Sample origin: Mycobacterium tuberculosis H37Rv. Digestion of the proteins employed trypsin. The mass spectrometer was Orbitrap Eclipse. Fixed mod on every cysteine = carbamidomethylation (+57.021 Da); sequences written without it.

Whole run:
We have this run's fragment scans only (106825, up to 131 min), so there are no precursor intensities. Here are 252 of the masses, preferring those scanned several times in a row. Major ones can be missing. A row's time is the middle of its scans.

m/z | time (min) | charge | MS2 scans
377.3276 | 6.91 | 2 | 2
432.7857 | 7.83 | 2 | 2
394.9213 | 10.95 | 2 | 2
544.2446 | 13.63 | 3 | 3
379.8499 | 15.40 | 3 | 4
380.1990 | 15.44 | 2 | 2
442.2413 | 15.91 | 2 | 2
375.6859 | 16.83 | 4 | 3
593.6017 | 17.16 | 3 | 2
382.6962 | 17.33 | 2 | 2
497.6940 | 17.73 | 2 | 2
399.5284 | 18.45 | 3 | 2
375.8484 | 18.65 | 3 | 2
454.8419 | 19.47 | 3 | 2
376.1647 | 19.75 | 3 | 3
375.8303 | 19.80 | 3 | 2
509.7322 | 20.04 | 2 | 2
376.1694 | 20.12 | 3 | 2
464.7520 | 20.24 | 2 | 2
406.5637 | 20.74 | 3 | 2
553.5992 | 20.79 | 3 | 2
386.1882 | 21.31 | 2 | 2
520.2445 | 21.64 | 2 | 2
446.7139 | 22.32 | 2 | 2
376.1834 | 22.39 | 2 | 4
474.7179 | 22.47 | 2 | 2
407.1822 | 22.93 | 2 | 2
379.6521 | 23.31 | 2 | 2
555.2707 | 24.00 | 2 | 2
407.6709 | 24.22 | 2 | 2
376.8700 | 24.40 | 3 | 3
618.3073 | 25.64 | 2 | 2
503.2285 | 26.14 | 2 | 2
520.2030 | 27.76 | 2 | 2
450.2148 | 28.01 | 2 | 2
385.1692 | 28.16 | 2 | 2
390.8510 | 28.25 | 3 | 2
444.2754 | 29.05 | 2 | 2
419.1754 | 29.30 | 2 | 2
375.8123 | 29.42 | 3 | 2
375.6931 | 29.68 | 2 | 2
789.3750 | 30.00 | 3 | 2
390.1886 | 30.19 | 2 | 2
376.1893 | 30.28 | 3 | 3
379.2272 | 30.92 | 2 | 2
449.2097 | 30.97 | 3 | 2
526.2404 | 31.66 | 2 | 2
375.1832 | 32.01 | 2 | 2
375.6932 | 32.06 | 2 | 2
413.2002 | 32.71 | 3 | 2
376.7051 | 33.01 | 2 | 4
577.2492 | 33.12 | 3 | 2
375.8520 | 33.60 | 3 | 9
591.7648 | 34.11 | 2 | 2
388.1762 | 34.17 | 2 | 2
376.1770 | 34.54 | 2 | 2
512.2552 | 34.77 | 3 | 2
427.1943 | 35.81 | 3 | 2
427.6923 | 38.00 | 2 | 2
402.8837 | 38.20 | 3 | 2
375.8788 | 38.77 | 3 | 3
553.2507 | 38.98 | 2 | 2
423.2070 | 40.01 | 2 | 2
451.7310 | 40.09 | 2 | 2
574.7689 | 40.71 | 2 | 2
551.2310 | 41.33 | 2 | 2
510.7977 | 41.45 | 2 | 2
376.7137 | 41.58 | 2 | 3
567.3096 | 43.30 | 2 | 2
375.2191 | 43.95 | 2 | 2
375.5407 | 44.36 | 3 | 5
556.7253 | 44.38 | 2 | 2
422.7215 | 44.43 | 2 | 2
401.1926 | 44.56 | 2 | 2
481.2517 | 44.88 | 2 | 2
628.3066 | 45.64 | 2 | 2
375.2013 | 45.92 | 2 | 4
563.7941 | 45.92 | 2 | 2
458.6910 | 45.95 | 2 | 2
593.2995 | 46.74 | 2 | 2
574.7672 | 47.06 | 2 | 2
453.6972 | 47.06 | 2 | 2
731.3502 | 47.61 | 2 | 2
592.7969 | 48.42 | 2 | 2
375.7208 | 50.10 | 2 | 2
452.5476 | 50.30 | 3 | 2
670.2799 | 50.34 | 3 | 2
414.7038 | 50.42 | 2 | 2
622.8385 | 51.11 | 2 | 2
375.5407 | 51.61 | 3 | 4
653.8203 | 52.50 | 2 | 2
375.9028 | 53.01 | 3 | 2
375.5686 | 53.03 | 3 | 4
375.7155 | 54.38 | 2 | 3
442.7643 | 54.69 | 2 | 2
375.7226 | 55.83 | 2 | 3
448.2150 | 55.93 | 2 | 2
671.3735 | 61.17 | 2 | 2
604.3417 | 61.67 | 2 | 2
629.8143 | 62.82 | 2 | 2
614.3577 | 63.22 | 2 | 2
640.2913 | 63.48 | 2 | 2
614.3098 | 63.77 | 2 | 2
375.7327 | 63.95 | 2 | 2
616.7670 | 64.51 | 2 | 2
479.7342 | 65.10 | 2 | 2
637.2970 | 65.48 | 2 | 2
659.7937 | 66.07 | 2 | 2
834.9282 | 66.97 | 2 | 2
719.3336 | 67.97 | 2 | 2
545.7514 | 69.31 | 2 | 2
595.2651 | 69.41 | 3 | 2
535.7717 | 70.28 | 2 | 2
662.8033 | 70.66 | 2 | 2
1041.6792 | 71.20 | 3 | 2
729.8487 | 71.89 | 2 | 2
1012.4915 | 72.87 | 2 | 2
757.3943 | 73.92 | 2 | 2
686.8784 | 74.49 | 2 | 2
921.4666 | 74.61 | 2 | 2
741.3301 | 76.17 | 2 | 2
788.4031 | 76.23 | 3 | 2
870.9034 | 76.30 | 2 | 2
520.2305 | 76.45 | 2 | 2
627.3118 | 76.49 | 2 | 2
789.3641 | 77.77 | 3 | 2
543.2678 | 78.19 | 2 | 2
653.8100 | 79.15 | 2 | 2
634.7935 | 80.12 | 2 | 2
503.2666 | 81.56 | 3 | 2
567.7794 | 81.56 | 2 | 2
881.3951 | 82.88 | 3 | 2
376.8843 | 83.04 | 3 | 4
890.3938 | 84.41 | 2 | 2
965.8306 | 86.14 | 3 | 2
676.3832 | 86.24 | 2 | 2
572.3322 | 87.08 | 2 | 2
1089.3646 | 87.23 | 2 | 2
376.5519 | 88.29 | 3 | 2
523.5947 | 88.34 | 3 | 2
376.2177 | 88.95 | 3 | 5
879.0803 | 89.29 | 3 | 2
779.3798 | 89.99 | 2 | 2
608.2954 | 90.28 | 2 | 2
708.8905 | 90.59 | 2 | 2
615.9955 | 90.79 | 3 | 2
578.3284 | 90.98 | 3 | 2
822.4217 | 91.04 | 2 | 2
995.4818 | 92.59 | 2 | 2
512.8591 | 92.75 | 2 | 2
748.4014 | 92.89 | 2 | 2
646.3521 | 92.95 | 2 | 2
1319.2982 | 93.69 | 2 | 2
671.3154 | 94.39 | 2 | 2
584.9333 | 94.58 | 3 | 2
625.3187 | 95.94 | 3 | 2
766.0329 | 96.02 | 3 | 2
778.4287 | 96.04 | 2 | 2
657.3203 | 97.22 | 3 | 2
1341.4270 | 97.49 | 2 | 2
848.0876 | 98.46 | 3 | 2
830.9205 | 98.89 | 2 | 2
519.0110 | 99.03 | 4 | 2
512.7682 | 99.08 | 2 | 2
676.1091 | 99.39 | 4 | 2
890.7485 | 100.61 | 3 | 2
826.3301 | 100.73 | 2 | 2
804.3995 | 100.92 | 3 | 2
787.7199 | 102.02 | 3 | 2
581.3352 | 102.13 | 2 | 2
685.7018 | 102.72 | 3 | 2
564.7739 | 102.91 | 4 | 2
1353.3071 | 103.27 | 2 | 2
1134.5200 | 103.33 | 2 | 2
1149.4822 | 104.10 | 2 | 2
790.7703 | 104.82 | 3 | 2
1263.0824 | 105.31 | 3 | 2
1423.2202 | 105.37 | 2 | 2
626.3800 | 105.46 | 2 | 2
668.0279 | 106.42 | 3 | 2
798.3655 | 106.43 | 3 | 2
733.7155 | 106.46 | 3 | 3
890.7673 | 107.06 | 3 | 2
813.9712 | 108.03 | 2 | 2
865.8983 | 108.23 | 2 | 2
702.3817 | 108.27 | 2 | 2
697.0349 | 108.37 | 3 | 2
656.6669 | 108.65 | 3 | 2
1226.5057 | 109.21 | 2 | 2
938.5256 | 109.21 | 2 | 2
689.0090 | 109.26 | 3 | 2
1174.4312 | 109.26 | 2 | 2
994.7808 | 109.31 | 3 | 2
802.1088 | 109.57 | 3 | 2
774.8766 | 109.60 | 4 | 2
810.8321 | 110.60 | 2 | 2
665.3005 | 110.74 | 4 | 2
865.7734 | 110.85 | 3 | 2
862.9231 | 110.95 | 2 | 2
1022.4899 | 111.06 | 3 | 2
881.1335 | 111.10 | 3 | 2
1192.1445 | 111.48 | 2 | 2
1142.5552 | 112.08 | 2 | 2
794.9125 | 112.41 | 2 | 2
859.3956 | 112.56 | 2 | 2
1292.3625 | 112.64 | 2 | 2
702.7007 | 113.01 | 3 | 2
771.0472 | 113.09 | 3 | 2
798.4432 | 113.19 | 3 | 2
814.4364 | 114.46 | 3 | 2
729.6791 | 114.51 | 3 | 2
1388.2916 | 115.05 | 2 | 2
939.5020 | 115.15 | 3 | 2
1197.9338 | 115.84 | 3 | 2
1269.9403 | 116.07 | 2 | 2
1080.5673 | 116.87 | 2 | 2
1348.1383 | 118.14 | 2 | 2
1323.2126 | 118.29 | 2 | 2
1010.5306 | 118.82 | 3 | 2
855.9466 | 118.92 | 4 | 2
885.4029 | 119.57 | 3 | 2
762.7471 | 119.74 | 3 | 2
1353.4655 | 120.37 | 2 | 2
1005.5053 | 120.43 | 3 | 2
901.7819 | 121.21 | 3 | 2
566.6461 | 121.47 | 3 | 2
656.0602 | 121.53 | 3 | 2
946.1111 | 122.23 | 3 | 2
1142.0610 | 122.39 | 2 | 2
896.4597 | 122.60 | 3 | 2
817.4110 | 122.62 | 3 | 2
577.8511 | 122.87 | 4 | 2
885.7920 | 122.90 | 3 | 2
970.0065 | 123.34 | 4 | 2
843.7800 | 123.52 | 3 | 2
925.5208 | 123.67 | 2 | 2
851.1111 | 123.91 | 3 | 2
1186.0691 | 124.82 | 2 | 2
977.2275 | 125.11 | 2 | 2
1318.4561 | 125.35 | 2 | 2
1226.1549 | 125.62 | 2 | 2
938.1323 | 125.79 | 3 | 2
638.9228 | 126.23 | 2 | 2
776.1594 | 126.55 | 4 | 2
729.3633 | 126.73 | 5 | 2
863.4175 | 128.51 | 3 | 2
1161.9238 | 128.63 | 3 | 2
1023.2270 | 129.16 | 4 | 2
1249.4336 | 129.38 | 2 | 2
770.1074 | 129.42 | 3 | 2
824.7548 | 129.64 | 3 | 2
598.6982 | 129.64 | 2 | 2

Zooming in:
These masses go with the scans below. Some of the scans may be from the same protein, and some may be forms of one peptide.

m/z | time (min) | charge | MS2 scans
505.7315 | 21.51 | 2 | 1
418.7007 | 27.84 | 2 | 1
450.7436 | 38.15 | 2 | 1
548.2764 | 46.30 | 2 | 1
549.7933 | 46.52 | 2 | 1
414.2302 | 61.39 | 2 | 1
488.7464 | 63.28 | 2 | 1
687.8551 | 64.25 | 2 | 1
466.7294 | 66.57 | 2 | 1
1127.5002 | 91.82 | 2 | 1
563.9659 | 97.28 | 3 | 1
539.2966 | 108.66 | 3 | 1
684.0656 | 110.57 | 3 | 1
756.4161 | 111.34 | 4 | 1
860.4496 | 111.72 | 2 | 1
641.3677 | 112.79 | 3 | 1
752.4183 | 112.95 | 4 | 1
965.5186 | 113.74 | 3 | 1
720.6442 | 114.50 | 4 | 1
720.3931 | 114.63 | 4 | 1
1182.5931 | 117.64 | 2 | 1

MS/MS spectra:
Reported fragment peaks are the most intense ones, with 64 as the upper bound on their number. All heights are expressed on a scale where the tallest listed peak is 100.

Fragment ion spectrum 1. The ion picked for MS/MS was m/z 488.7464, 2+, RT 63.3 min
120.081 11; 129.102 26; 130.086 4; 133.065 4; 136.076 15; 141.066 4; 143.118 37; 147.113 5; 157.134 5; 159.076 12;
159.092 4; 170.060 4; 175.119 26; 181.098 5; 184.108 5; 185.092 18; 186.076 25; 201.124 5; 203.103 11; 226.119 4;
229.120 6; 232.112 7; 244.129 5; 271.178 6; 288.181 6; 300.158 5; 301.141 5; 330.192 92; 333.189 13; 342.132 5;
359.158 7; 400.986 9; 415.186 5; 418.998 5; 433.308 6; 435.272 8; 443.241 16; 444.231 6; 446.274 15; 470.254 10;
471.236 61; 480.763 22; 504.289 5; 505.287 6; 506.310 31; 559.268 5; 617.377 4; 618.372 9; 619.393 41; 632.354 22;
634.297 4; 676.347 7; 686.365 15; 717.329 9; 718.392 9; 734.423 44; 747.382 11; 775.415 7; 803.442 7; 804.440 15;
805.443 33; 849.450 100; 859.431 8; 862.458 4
Assignments: 159.092 is imm(W), 175.119 is y1, 333.189 is y3, 446.274 is y4, 632.354 is y5, 747.382 is y6
Match: AGTDWLSAR (high)
Protein: Uncharacterized HTH-type transcriptional regulator Rv1255c (Rv1255c, P9WMD5)
Further peaks fit a co-eluting peptide: KDDIAFLR/2 at m/z 489.27, with 244.129 is b2, 359.158 is b3, 435.272 is y3, 506.310 is y4, 619.393 is y5, 734.423 is y6, 849.450 is y7

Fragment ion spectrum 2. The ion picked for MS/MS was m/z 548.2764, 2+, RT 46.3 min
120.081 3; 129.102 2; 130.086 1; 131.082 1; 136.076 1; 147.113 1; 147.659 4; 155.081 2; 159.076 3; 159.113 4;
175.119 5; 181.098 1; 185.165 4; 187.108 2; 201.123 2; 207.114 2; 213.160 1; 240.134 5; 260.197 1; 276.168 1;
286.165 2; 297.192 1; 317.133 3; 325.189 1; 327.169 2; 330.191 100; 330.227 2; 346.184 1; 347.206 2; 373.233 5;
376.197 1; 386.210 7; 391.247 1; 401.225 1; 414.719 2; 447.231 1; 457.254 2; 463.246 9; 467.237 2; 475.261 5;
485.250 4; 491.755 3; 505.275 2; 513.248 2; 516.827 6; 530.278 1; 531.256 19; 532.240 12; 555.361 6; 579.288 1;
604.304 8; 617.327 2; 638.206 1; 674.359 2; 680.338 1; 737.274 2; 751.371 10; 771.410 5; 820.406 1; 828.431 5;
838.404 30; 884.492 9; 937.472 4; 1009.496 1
Assignments: 120.081 is imm(F), 131.082 is a2, 159.076 is b2, 175.119 is y1, 240.134 is b3-H2O, 276.168 is y2, 327.169 is b4-H2O, 347.206 is y3, 457.254 is y4-H2O, 475.261 is y4, 604.304 is y5, 751.371 is y6, 838.404 is y7, 937.472 is y8
Match: ASVSFEQATR (very high)
Protein: Trehalose import ATP-binding protein SugC (Rv2038c, O53482)
Further peaks fit a co-eluting peptide: LGPGPGGLASNR/2 at m/z 548.30, with 325.189 is b4, 447.231 is y4, 674.359 is y7, 771.410 is y8, 828.431 is y9

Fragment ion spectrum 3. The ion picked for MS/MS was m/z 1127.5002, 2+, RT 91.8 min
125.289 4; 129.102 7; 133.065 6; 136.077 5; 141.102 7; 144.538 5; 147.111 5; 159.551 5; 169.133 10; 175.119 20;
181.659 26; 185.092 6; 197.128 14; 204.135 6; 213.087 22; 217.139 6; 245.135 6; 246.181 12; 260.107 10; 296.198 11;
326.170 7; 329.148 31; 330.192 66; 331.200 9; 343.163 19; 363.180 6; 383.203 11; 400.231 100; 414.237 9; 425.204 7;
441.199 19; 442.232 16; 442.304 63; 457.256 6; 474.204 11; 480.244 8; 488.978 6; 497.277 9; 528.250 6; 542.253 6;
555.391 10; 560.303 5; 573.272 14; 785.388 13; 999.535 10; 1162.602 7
Assignments: 136.077 is imm(Y), 175.119 is y1, 260.107 is b2, 326.170 is PDL internal, 329.148 is GGVD internal, 383.203 is y3-NH3, 400.231 is y3, 441.199 is PDLD internal, 573.272 is y11-NH3 2+, 785.388 is y8, 999.535 is y10, 1162.602 is y11
Match: VCPDLDTCMYTLGGGVDPQR (high)
Protein: Phosphoenolpyruvate transferase (fbiA, P9WP81)

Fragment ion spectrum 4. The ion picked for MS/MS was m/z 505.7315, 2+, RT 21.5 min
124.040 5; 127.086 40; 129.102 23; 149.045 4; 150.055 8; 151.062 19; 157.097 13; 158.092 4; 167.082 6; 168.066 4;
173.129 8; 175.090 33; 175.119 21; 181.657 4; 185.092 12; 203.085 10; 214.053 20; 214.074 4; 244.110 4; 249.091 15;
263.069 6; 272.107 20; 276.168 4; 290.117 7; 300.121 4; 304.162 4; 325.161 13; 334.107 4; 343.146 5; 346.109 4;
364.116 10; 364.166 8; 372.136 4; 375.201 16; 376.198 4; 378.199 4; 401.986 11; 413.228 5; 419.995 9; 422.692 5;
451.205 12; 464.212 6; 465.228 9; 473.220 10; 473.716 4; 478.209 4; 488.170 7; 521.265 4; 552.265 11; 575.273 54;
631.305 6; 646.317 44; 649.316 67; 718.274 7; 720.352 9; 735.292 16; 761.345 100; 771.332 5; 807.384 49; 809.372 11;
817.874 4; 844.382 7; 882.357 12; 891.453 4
Assignments: 129.102 is y1-H2O, 276.168 is b2, 364.166 is y3, 478.209 is y4, 718.274 is y6-NH3, 735.292 is y6, 882.357 is y7
Match: KFCPNCGK (high)
Protein: Large ribosomal subunit protein bL33B (rpmG2, P9WH95)
Further peaks fit a co-eluting peptide: TM(+15.99)DAAEAER/2 at m/z 505.22, with 175.119 is y1, 249.091 is b2, 304.162 is y2, 364.116 is b3, 375.201 is y3, 646.317 is y6, 761.345 is y7

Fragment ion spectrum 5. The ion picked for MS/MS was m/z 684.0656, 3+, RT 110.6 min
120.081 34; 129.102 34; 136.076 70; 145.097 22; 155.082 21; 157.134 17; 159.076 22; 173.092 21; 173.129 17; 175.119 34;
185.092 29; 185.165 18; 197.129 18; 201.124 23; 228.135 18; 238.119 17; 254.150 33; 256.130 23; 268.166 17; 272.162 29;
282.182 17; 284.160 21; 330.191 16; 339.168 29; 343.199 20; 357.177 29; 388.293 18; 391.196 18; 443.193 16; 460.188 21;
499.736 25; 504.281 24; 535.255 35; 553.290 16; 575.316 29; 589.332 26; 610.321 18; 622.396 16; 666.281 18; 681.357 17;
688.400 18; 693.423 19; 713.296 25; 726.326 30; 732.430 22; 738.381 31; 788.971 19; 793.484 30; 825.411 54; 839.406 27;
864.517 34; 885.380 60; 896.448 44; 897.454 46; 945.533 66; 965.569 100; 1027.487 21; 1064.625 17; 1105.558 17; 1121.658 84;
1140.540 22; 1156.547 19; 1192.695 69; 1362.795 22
Assignments: 129.102 is y1-H2O, 136.076 is imm(Y), 145.097 is a2, 155.082 is b2-H2O, 173.092 is b2, 254.150 is ITG-H2O internal, 256.130 is b3-H2O, 272.162 is ITG internal, 343.199 is TGLA internal, 357.177 is b4-H2O, 388.293 is y3, 732.430 is y14 2+, 788.971 is y15 2+, 793.484 is y6, 864.517 is y7, 965.569 is y8, 1121.658 is y10, 1192.695 is y11, 1362.795 is y13
Match: ATTTVITGLAGVTAYEILKK (very high)
Protein: Conserved protein (Rv3269, P96874)
Further peaks fit a co-eluting peptide: QVLPALAAEGAMASYALSER/3 at m/z 683.35, with 175.119 is y1, 228.135 is b2, 391.196 is y3, 504.281 is y4, 575.316 is y5, 622.396 is b6, 738.381 is y6, 825.411 is y7, 896.448 is y8, 1027.487 is y9

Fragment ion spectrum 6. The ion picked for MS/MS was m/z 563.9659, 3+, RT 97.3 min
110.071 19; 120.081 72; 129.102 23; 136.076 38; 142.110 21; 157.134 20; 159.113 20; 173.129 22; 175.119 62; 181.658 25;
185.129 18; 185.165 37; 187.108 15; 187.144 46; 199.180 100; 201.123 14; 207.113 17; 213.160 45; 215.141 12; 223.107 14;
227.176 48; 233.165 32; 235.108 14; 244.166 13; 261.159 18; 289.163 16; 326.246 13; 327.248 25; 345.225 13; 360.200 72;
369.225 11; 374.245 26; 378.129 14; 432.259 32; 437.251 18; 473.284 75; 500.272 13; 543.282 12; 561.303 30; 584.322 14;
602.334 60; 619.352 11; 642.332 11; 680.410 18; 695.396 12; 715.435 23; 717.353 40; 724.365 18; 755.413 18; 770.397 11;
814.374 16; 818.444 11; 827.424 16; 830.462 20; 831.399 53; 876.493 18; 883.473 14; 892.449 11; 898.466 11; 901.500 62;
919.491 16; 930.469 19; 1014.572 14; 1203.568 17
Assignments: 120.081 is imm(F), 157.134 is IA-CO internal, 175.119 is y1, 185.129 is IA internal, 199.180 is a2, 227.176 is b2, 233.165 is IF-CO internal, 261.159 is IF internal, 289.163 is y2, 360.200 is y3, 374.245 is b3, 473.284 is y4, 584.322 is y5-H2O, 602.334 is y5, 717.353 is y6, 814.374 is y7-NH3, 831.399 is y7, 930.469 is y8, 1203.568 is y11
Match: IIFLGSEVNDEIANR (very high)
Protein: ATP-dependent Clp protease proteolytic subunit 1 (clpP1, P9WPC5)

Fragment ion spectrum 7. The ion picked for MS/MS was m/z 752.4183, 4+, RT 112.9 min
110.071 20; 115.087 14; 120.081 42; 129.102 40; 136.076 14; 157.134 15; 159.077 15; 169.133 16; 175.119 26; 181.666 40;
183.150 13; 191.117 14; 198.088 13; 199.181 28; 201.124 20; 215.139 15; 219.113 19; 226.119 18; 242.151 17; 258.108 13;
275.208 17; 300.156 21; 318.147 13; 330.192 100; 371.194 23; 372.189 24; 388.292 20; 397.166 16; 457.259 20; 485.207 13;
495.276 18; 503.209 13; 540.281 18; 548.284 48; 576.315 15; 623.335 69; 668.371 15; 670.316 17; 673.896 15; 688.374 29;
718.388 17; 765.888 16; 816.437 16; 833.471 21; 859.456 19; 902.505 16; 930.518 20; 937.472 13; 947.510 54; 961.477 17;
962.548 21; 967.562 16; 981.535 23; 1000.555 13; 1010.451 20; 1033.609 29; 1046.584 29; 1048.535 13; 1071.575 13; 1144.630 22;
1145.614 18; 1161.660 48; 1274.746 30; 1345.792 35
Assignments: 110.071 is imm(H), 120.081 is imm(F), 129.102 is y1-H2O, 199.181 is a2, 258.108 is AAD internal, 275.208 is y2, 300.156 is ADI internal, 371.194 is AADI internal, 388.292 is y3, 397.166 is MHQ internal, 495.276 is b4, 623.335 is b5, 765.888 is b16-H2O 2+, 816.437 is b7-NH3, 833.471 is b7, 930.518 is y18 2+, 947.510 is b9, 1033.609 is y9, 1046.584 is b10, 1144.630 is y10-NH3, 1161.660 is y10, 1274.746 is y11, 1345.792 is y12
Match: ILMHQPLGGVTGSAADIAIQAEQFAVIKK (high)
Protein: ATP-dependent Clp protease proteolytic subunit 1 (clpP1, P9WPC5)

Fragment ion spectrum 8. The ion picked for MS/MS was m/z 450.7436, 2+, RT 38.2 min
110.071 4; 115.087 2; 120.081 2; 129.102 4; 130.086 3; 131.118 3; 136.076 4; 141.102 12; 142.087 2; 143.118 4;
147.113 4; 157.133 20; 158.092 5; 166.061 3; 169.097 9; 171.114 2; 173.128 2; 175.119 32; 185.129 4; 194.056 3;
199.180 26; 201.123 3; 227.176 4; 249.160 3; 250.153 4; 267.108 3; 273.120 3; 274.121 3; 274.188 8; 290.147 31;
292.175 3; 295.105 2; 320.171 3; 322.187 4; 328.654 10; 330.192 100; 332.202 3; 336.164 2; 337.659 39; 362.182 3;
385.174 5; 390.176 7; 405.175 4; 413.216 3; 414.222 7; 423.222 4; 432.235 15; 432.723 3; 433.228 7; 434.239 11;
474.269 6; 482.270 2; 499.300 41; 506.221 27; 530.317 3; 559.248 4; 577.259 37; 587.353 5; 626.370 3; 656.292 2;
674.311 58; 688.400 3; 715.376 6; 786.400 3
Assignments: 141.102 is PA-CO internal, 158.092 is y1-NH3, 169.097 is PA internal, 175.119 is y1, 199.180 is a2, 227.176 is b2, 273.120 is y2-NH3, 290.147 is y2, 328.654 is y6-H2O 2+, 337.659 is y6 2+, 385.174 is PATD internal, 405.175 is y3, 506.221 is y4, 559.248 is y5-H2O, 577.259 is y5, 674.311 is y6
Match: LLPATDDR (very high)
Protein: Phosphoenolpyruvate transferase (fbiA, P9WP81)

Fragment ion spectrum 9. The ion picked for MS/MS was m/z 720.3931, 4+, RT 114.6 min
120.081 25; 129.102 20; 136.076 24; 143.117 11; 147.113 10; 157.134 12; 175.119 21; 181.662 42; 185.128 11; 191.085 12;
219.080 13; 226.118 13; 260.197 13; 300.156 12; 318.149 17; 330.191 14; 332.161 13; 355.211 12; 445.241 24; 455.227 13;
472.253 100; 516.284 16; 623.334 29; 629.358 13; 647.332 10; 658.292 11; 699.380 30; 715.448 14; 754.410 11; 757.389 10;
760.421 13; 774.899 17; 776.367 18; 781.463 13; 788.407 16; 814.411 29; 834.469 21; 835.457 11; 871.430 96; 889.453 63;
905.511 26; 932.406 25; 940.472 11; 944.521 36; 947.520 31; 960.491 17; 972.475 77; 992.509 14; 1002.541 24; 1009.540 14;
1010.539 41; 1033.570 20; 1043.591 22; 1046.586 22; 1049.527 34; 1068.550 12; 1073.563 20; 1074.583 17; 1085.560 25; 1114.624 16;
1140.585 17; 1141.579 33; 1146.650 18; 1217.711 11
Relative to scan 7, this peptide measures about 128.10 Da lighter. Shared peaks include that scan's b5, b9 and b10. Moved by the same mass: scan 7's y2 to 147.113 (y1 here), y3 to 260.197 (y2 here), y9 to 905.511 (y8 here), y10 to 1033.570 (y9 here), y11 to 1146.650 (y10 here).
Assignments: 120.081 is imm(F), 129.102 is y1-H2O, 147.113 is y1, 260.197 is y2, 623.334 is b5, 774.899 is b16 2+, 834.469 is y7, 905.511 is y8, 947.520 is b9, 1033.570 is y9, 1046.586 is b10, 1146.650 is y10
Match: ILMHQPLGGVTGSAADIAIQAEQFAVIK (high)
Protein: ATP-dependent Clp protease proteolytic subunit 1 (clpP1, P9WPC5)
Further peaks fit a co-eluting peptide: IPYAIAMELALTGDNLPAER/3 at m/z 720.05, with 175.119 is y1, 472.253 is y4, 699.380 is y6, 814.411 is y7, 871.430 is y8, 889.453 is b8, 972.475 is y9, 1002.541 is b9, 1085.560 is y10

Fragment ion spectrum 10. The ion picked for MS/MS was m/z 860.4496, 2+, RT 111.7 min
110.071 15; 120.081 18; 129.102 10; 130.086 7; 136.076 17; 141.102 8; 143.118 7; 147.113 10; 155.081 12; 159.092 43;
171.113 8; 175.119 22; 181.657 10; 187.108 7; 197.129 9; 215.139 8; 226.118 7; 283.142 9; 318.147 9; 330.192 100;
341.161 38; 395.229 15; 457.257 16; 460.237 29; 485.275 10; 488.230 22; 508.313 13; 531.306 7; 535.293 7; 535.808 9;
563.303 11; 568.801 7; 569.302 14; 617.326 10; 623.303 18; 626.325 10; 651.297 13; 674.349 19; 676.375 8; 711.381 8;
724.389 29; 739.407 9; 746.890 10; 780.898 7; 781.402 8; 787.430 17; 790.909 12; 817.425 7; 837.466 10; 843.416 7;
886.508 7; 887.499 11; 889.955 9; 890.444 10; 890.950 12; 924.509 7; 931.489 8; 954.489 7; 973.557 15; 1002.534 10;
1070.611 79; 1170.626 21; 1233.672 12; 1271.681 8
Assignments: none
Match: unidentified

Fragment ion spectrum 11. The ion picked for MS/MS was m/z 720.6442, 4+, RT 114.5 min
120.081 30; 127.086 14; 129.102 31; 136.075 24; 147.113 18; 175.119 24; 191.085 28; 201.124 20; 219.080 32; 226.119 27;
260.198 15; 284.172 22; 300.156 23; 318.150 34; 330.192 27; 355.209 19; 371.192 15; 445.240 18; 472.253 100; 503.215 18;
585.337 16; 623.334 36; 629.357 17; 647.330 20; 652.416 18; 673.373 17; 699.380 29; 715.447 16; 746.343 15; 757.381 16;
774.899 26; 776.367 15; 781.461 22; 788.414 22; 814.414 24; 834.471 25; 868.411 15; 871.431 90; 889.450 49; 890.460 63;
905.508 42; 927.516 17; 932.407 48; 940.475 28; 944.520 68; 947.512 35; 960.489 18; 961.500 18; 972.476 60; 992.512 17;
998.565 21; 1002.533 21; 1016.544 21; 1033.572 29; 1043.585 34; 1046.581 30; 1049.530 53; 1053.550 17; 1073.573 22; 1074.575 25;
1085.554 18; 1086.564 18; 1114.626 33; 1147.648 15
Assignments: 120.081 is imm(F), 129.102 is y1-H2O, 147.113 is y1, 260.198 is y2, 623.334 is b5, 774.899 is b16 2+, 834.471 is y7, 905.508 is y8, 947.512 is b9, 1016.544 is y9-NH3, 1033.572 is y9, 1046.581 is b10
Match: ILMHQPLGGVTGSAADIAIQAEQFAVIK at M+1 (high)
Protein: ATP-dependent Clp protease proteolytic subunit 1 (clpP1, P9WPC5)

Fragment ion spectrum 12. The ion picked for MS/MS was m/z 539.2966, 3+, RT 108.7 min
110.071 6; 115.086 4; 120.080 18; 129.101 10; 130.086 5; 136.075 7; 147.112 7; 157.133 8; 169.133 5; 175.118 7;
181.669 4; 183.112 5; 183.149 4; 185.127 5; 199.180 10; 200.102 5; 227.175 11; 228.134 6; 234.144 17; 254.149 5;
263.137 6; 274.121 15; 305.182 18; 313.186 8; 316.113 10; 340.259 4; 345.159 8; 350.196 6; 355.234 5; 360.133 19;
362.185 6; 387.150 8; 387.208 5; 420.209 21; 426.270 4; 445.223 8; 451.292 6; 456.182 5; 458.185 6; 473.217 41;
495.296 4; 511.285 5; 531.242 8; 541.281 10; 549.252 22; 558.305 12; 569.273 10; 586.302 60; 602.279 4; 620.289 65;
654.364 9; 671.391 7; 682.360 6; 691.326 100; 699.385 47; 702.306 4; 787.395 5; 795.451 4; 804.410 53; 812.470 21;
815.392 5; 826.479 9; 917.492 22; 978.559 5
Assignments: 129.101 is y1-H2O, 130.086 is y1-NH3, 147.112 is y1, 157.133 is LA-CO internal, 185.127 is LA internal, 199.180 is IL-CO internal, 200.102 is AQ internal, 227.175 is IL internal, 234.144 is y2, 274.121 is b2, 305.182 is y3, 313.186 is AQI internal, 316.113 is AED internal, 340.259 is ILL internal, 345.159 is b3, 355.234 is QIL internal, 360.133 is CAQ internal, 387.150 is AAED internal, 420.209 is y4, 426.270 is AQIL internal, 445.223 is a4, 473.217 is b4, 531.242 is y5-H2O, 549.252 is y5, 558.305 is a5, 569.273 is b5-NH3, 586.302 is b5, 602.279 is y6-H2O, 620.289 is y6, 671.391 is a6, 682.360 is b6-NH3, 691.326 is y7, 699.385 is b6, 804.410 is y8, 812.470 is b7, 917.492 is y9
Match: LCAQILLLAAEDASK (very high)
Protein: ATP-dependent Clp protease proteolytic subunit 1 (clpP1, P9WPC5)

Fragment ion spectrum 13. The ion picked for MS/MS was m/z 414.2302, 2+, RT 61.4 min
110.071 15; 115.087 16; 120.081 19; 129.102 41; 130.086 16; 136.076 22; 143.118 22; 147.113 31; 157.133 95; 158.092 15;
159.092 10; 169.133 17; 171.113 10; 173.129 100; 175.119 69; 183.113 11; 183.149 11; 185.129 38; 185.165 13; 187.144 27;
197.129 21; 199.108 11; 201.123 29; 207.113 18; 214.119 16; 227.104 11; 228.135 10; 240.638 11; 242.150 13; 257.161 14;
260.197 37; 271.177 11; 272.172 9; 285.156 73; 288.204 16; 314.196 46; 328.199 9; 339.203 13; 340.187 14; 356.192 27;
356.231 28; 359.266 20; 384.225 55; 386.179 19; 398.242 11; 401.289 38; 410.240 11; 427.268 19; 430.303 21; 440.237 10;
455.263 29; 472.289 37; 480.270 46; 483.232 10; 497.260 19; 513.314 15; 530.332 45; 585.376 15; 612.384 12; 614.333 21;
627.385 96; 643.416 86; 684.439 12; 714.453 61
Assignments: 110.071 is imm(H), 136.076 is imm(Y), 158.092 is y1-NH3, 175.119 is y1, 207.113 is a2, 240.638 is y4 2+, 480.270 is y4
Match: YALPHAR (moderate)
Protein: ATP-dependent Clp protease proteolytic subunit 1 (clpP1, P9WPC5), if the peptide is right

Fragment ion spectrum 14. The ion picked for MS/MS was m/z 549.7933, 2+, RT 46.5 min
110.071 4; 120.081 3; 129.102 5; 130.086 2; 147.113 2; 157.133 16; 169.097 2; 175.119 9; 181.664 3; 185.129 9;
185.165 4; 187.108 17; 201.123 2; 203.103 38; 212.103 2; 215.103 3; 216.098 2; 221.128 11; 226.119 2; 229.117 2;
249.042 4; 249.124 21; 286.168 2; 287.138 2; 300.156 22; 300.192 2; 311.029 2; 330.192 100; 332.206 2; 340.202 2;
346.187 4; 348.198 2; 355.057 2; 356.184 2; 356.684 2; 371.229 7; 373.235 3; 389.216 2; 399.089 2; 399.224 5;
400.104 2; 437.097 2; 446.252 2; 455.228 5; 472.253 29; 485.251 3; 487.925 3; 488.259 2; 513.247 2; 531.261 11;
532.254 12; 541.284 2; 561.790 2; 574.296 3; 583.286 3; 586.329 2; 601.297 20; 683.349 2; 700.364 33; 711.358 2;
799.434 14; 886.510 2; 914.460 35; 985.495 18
Assignments: 157.133 is a2, 169.097 is PA internal, 175.119 is y1, 185.129 is b2, 187.108 is DV-CO internal, 201.123 is VE-CO internal, 215.103 is DV internal, 229.117 is VE internal, 287.138 is y2-NH3, 300.156 is b3, 371.229 is a4, 399.224 is b4, 455.228 is y4-NH3, 472.253 is y4, 541.284 is prec-NH3 2+, 583.286 is y5-H2O, 601.297 is y5, 700.364 is y6, 799.434 is y7, 914.460 is y8, 985.495 is y9
Match: IADVVEPAER (very high)
Protein: Uncharacterized HTH-type transcriptional regulator Rv1255c (Rv1255c, P9WMD5)

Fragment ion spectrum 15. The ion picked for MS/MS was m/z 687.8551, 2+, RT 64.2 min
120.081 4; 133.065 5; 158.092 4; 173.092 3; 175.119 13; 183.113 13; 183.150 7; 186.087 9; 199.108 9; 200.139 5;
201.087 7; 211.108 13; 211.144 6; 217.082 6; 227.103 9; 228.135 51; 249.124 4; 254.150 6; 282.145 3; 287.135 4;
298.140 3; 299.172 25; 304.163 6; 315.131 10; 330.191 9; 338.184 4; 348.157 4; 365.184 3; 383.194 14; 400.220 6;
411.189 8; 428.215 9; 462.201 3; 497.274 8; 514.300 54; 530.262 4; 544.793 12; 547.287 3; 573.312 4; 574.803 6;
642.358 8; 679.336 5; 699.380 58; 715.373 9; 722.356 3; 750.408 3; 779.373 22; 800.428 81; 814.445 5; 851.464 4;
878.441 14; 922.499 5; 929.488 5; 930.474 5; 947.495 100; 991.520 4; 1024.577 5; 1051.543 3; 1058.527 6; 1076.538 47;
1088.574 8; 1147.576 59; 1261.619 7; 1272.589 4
Assignments: 120.081 is imm(F), 158.092 is y1-NH3, 173.092 is AE-CO internal, 175.119 is y1, 183.150 is PI-CO internal, 186.087 is NA internal, 200.139 is a2, 201.087 is AE internal, 211.108 is b2-NH3, 211.144 is PI internal, 228.135 is b2, 249.124 is FT internal, 282.145 is b3-NH3, 287.135 is y2-NH3, 299.172 is b3, 304.163 is y2, 315.131 is NAE internal, 348.157 is AEF internal, 400.220 is y3-NH3, 411.189 is b4-NH3, 428.215 is b4, 462.201 is NAEF internal, 497.274 is y4-NH3, 514.300 is y4, 530.262 is y9-NH3 2+, 642.358 is y5, 679.336 is prec-NH3 2+, 699.380 is y6, 800.428 is y7, 929.488 is y8-H2O, 930.474 is y8-NH3, 947.495 is y8, 1058.527 is y9-H2O, 1076.538 is y9, 1147.576 is y10, 1261.619 is y11
Match: LNAEFTGQPIER (very high)
Protein: ATP-dependent Clp protease proteolytic subunit 1 (clpP1, P9WPC5)

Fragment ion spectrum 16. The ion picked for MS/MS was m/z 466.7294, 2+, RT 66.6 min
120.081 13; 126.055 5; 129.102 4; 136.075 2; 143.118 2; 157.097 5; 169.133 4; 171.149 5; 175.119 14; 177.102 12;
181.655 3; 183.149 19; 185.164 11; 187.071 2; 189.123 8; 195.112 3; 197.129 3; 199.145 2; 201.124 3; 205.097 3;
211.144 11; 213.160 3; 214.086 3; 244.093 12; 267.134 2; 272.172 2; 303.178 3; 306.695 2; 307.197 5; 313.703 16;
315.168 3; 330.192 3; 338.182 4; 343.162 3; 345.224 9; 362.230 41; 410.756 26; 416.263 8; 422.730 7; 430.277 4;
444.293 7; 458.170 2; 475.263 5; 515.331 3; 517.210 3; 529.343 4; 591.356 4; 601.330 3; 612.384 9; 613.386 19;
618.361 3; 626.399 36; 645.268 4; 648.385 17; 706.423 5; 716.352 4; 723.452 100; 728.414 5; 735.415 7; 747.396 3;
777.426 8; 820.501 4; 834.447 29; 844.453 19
Assignments: 189.123 is y2, 517.210 is b5, 529.343 is y6, 645.268 is b7
Match: AGCDLAGVVA (high)
Protein: Phosphoenolpyruvate transferase (fbiA, P9WP81)

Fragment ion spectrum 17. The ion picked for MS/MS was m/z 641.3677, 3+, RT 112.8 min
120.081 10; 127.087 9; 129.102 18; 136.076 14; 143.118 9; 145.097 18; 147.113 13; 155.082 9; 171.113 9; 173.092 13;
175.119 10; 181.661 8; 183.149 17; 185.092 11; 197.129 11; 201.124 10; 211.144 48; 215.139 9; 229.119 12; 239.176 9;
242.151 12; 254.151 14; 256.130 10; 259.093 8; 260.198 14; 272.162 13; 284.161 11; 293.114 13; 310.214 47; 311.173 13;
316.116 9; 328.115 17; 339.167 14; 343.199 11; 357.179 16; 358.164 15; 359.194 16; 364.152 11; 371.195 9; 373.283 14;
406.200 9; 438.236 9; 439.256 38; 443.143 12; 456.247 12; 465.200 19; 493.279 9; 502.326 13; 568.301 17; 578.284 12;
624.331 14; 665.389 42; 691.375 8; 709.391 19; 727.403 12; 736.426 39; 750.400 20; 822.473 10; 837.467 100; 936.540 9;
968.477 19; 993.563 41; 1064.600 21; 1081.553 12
Against scan 5, this peptide measures about 128.09 Da lighter. The peaks in common include scan 5's b2. Moved by the same mass: scan 5's y3 to 260.198 (y2 here), y6 to 665.389 (y5 here), y7 to 736.426 (y6 here), y8 to 837.467 (y7 here), y10 to 993.563 (y9 here).
Assignments: 129.102 is y1-H2O, 136.076 is imm(Y), 145.097 is a2, 147.113 is y1, 155.082 is b2-H2O, 173.092 is b2, 242.151 is GLA internal, 254.151 is ITG-H2O internal, 256.130 is b3-H2O, 260.198 is y2, 272.162 is ITG internal, 343.199 is TGLA internal, 357.179 is b4-H2O, 364.152 is AYE internal, 373.283 is y3, 406.200 is YEI internal, 456.247 is b5-H2O, 465.200 is TAYE internal, 502.326 is y4, 665.389 is y5, 727.403 is b8-H2O, 736.426 is y6, 837.467 is y7, 936.540 is y8, 993.563 is y9, 1064.600 is y10
Match: ATTTVITGLAGVTAYEILK (very high)
Protein: Conserved protein (Rv3269, P96874)

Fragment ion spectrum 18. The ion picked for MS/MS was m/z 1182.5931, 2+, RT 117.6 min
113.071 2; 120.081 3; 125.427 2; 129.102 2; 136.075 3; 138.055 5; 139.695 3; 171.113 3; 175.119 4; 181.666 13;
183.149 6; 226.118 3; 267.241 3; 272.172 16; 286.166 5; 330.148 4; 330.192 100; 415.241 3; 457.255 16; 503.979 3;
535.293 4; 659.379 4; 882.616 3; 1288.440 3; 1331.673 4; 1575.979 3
Assignments: none
Match: no reliable match

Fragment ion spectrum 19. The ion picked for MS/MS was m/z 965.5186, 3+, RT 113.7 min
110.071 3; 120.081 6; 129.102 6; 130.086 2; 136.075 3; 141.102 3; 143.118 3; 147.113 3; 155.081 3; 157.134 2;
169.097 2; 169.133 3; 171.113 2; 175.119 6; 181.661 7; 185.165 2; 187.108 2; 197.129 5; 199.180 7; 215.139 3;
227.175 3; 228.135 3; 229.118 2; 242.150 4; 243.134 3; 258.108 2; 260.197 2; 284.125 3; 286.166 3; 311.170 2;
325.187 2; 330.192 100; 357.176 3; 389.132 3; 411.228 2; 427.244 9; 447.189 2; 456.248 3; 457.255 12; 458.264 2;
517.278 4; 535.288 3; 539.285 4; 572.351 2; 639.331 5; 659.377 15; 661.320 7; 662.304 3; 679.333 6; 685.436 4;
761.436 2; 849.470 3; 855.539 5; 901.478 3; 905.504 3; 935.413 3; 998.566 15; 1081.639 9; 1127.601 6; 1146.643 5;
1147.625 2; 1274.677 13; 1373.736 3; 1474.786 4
Against scan 9, this peptide measures about 15.99 Da heavier. The peaks in common include scan 9's y1, y2, y8 and y10. Moved by the same mass: scan 9's b5 to 639.331.
Assignments: 110.071 is imm(H), 120.081 is imm(F), 129.102 is y1-H2O, 130.086 is y1-NH3, 147.113 is y1, 199.180 is a2, 227.175 is b2, 260.197 is y2, 517.278 is y9 2+, 639.331 is b5, 849.470 is b7, 905.504 is y8, 1146.643 is y10
Match: ILM(+15.99)HQPLGGVTGSAADIAIQAEQFAVIK (high)
Protein: ATP-dependent Clp protease proteolytic subunit 1 (clpP1, P9WPC5)
Further peaks fit a co-eluting peptide: LITDGDVAGAISACRPHSGTDLLAGIGGTPEGIIAAAAIR/4 at m/z 965.26, with 175.119 is y1, 572.351 is y6, 685.436 is y7, 855.539 is y9, 1081.639 is y11

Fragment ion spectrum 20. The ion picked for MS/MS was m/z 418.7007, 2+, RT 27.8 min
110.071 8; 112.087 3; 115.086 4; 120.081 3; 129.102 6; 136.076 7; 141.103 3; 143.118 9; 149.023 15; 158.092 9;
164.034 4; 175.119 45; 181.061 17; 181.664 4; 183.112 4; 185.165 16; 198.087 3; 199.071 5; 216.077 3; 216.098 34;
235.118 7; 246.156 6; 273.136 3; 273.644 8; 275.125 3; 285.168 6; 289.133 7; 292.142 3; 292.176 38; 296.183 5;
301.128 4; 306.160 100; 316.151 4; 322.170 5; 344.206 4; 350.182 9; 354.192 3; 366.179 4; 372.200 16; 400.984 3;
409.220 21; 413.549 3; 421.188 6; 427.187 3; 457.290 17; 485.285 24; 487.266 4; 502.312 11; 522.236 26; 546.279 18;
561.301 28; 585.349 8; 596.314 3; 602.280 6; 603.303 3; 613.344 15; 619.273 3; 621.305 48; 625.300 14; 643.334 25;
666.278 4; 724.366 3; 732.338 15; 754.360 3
Assignments: 112.087 is imm(R-NH3), 158.092 is y1-NH3, 175.119 is y1, 198.087 is b2-H2O, 199.071 is b2-NH3, 216.098 is b2, 289.133 is y2-NH3, 306.160 is y2, 316.151 is VTD internal, 366.179 is y6-H2O 2+, 421.188 is y3, 522.236 is y4, 621.305 is y5, 732.338 is y6-NH3
Match: SQVTDMR (very high)
Protein: ATP-dependent Clp protease proteolytic subunit 1 (clpP1, P9WPC5)

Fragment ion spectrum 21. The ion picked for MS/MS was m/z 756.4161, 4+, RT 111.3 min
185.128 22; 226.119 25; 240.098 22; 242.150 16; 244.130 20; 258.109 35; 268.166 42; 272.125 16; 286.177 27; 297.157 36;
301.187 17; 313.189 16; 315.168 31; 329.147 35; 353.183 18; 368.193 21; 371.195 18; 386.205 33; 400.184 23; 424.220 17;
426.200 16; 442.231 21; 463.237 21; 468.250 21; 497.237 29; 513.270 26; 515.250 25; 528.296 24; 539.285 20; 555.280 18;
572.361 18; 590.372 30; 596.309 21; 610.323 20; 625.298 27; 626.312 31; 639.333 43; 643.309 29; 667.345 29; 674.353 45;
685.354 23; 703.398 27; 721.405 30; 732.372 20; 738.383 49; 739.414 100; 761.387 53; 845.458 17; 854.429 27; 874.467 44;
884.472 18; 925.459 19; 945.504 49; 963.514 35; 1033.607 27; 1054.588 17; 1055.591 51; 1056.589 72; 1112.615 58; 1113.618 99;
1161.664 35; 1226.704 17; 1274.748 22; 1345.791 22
Relative to scan 7, this peptide measures about 15.99 Da heavier. The peaks in common include that scan's y9, y10, y11 and y12. Moved by the same mass: scan 7's b5 to 639.333, b9 to 963.514.
Assignments: 639.333 is b5, 945.504 is b9-H2O, 963.514 is b9, 1033.607 is y9, 1161.664 is y10, 1274.748 is y11, 1345.791 is y12
Match: ILM(+15.99)HQPLGGVTGSAADIAIQAEQFAVIKK (low)
Protein: ATP-dependent Clp protease proteolytic subunit 1 (clpP1, P9WPC5), if the peptide is right

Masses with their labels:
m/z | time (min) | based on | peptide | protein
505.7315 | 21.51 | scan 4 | KFCPNCGK | rpmG2
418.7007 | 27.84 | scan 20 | SQVTDMR | clpP1
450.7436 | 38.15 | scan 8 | LLPATDDR | fbiA
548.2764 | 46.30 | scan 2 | ASVSFEQATR | Trehalose import ATP-binding protein SugC (O53482)
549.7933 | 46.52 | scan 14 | IADVVEPAER | Rv1255c
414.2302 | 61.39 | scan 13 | YALPHAR (uncertain) | clpP1, if the peptide is right
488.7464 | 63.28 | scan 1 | AGTDWLSAR | Rv1255c
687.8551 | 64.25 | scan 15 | LNAEFTGQPIER | clpP1
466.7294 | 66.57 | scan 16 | AGCDLAGVVA | fbiA
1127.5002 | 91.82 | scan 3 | VCPDLDTCMYTLGGGVDPQR | fbiA
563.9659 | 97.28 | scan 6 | IIFLGSEVNDEIANR | clpP1
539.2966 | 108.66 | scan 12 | LCAQILLLAAEDASK | clpP1
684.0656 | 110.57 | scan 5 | ATTTVITGLAGVTAYEILKK | Conserved protein (P96874)
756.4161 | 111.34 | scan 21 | ILM(+15.99)HQPLGGVTGSAADIAIQAEQFAVIKK (uncertain) | clpP1, if the peptide is right
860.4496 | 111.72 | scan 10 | no label | -
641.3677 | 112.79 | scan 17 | ATTTVITGLAGVTAYEILK | Conserved protein (P96874)
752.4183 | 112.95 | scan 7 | ILMHQPLGGVTGSAADIAIQAEQFAVIKK | clpP1
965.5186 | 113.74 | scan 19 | ILM(+15.99)HQPLGGVTGSAADIAIQAEQFAVIK | clpP1
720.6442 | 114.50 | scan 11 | ILMHQPLGGVTGSAADIAIQAEQFAVIK at M+1 | clpP1
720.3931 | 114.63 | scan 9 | ILMHQPLGGVTGSAADIAIQAEQFAVIK | clpP1
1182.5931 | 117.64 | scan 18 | no label | -

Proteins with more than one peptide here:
- Scans 1 and 14: 2 peptides of Uncharacterized HTH-type transcriptional regulator Rv1255c (Rv1255c, P9WMD5). These scans cover residues 2-10 and 81-90 of its 202 residues.
- Scans 3, 8 and 16: 3 peptides of Phosphoenolpyruvate transferase (fbiA, P9WP81). These scans cover residues 58-77, 142-149 and 322-331 of its 331 residues.
- Scans 5 and 17: 2 peptides of Conserved protein (Rv3269, P96874). These scans cover residues 10-29 of its 93 residues.
- Scans 6, 7, 9, 11, 12, 15, 19 and 20: 6 peptides of ATP-dependent Clp protease proteolytic subunit 1 (clpP1, P9WPC5). These scans cover residues 2-8, 29-58, 120-148 and 153-164 of its 200 residues. Scans 13 and 21 may belong here too.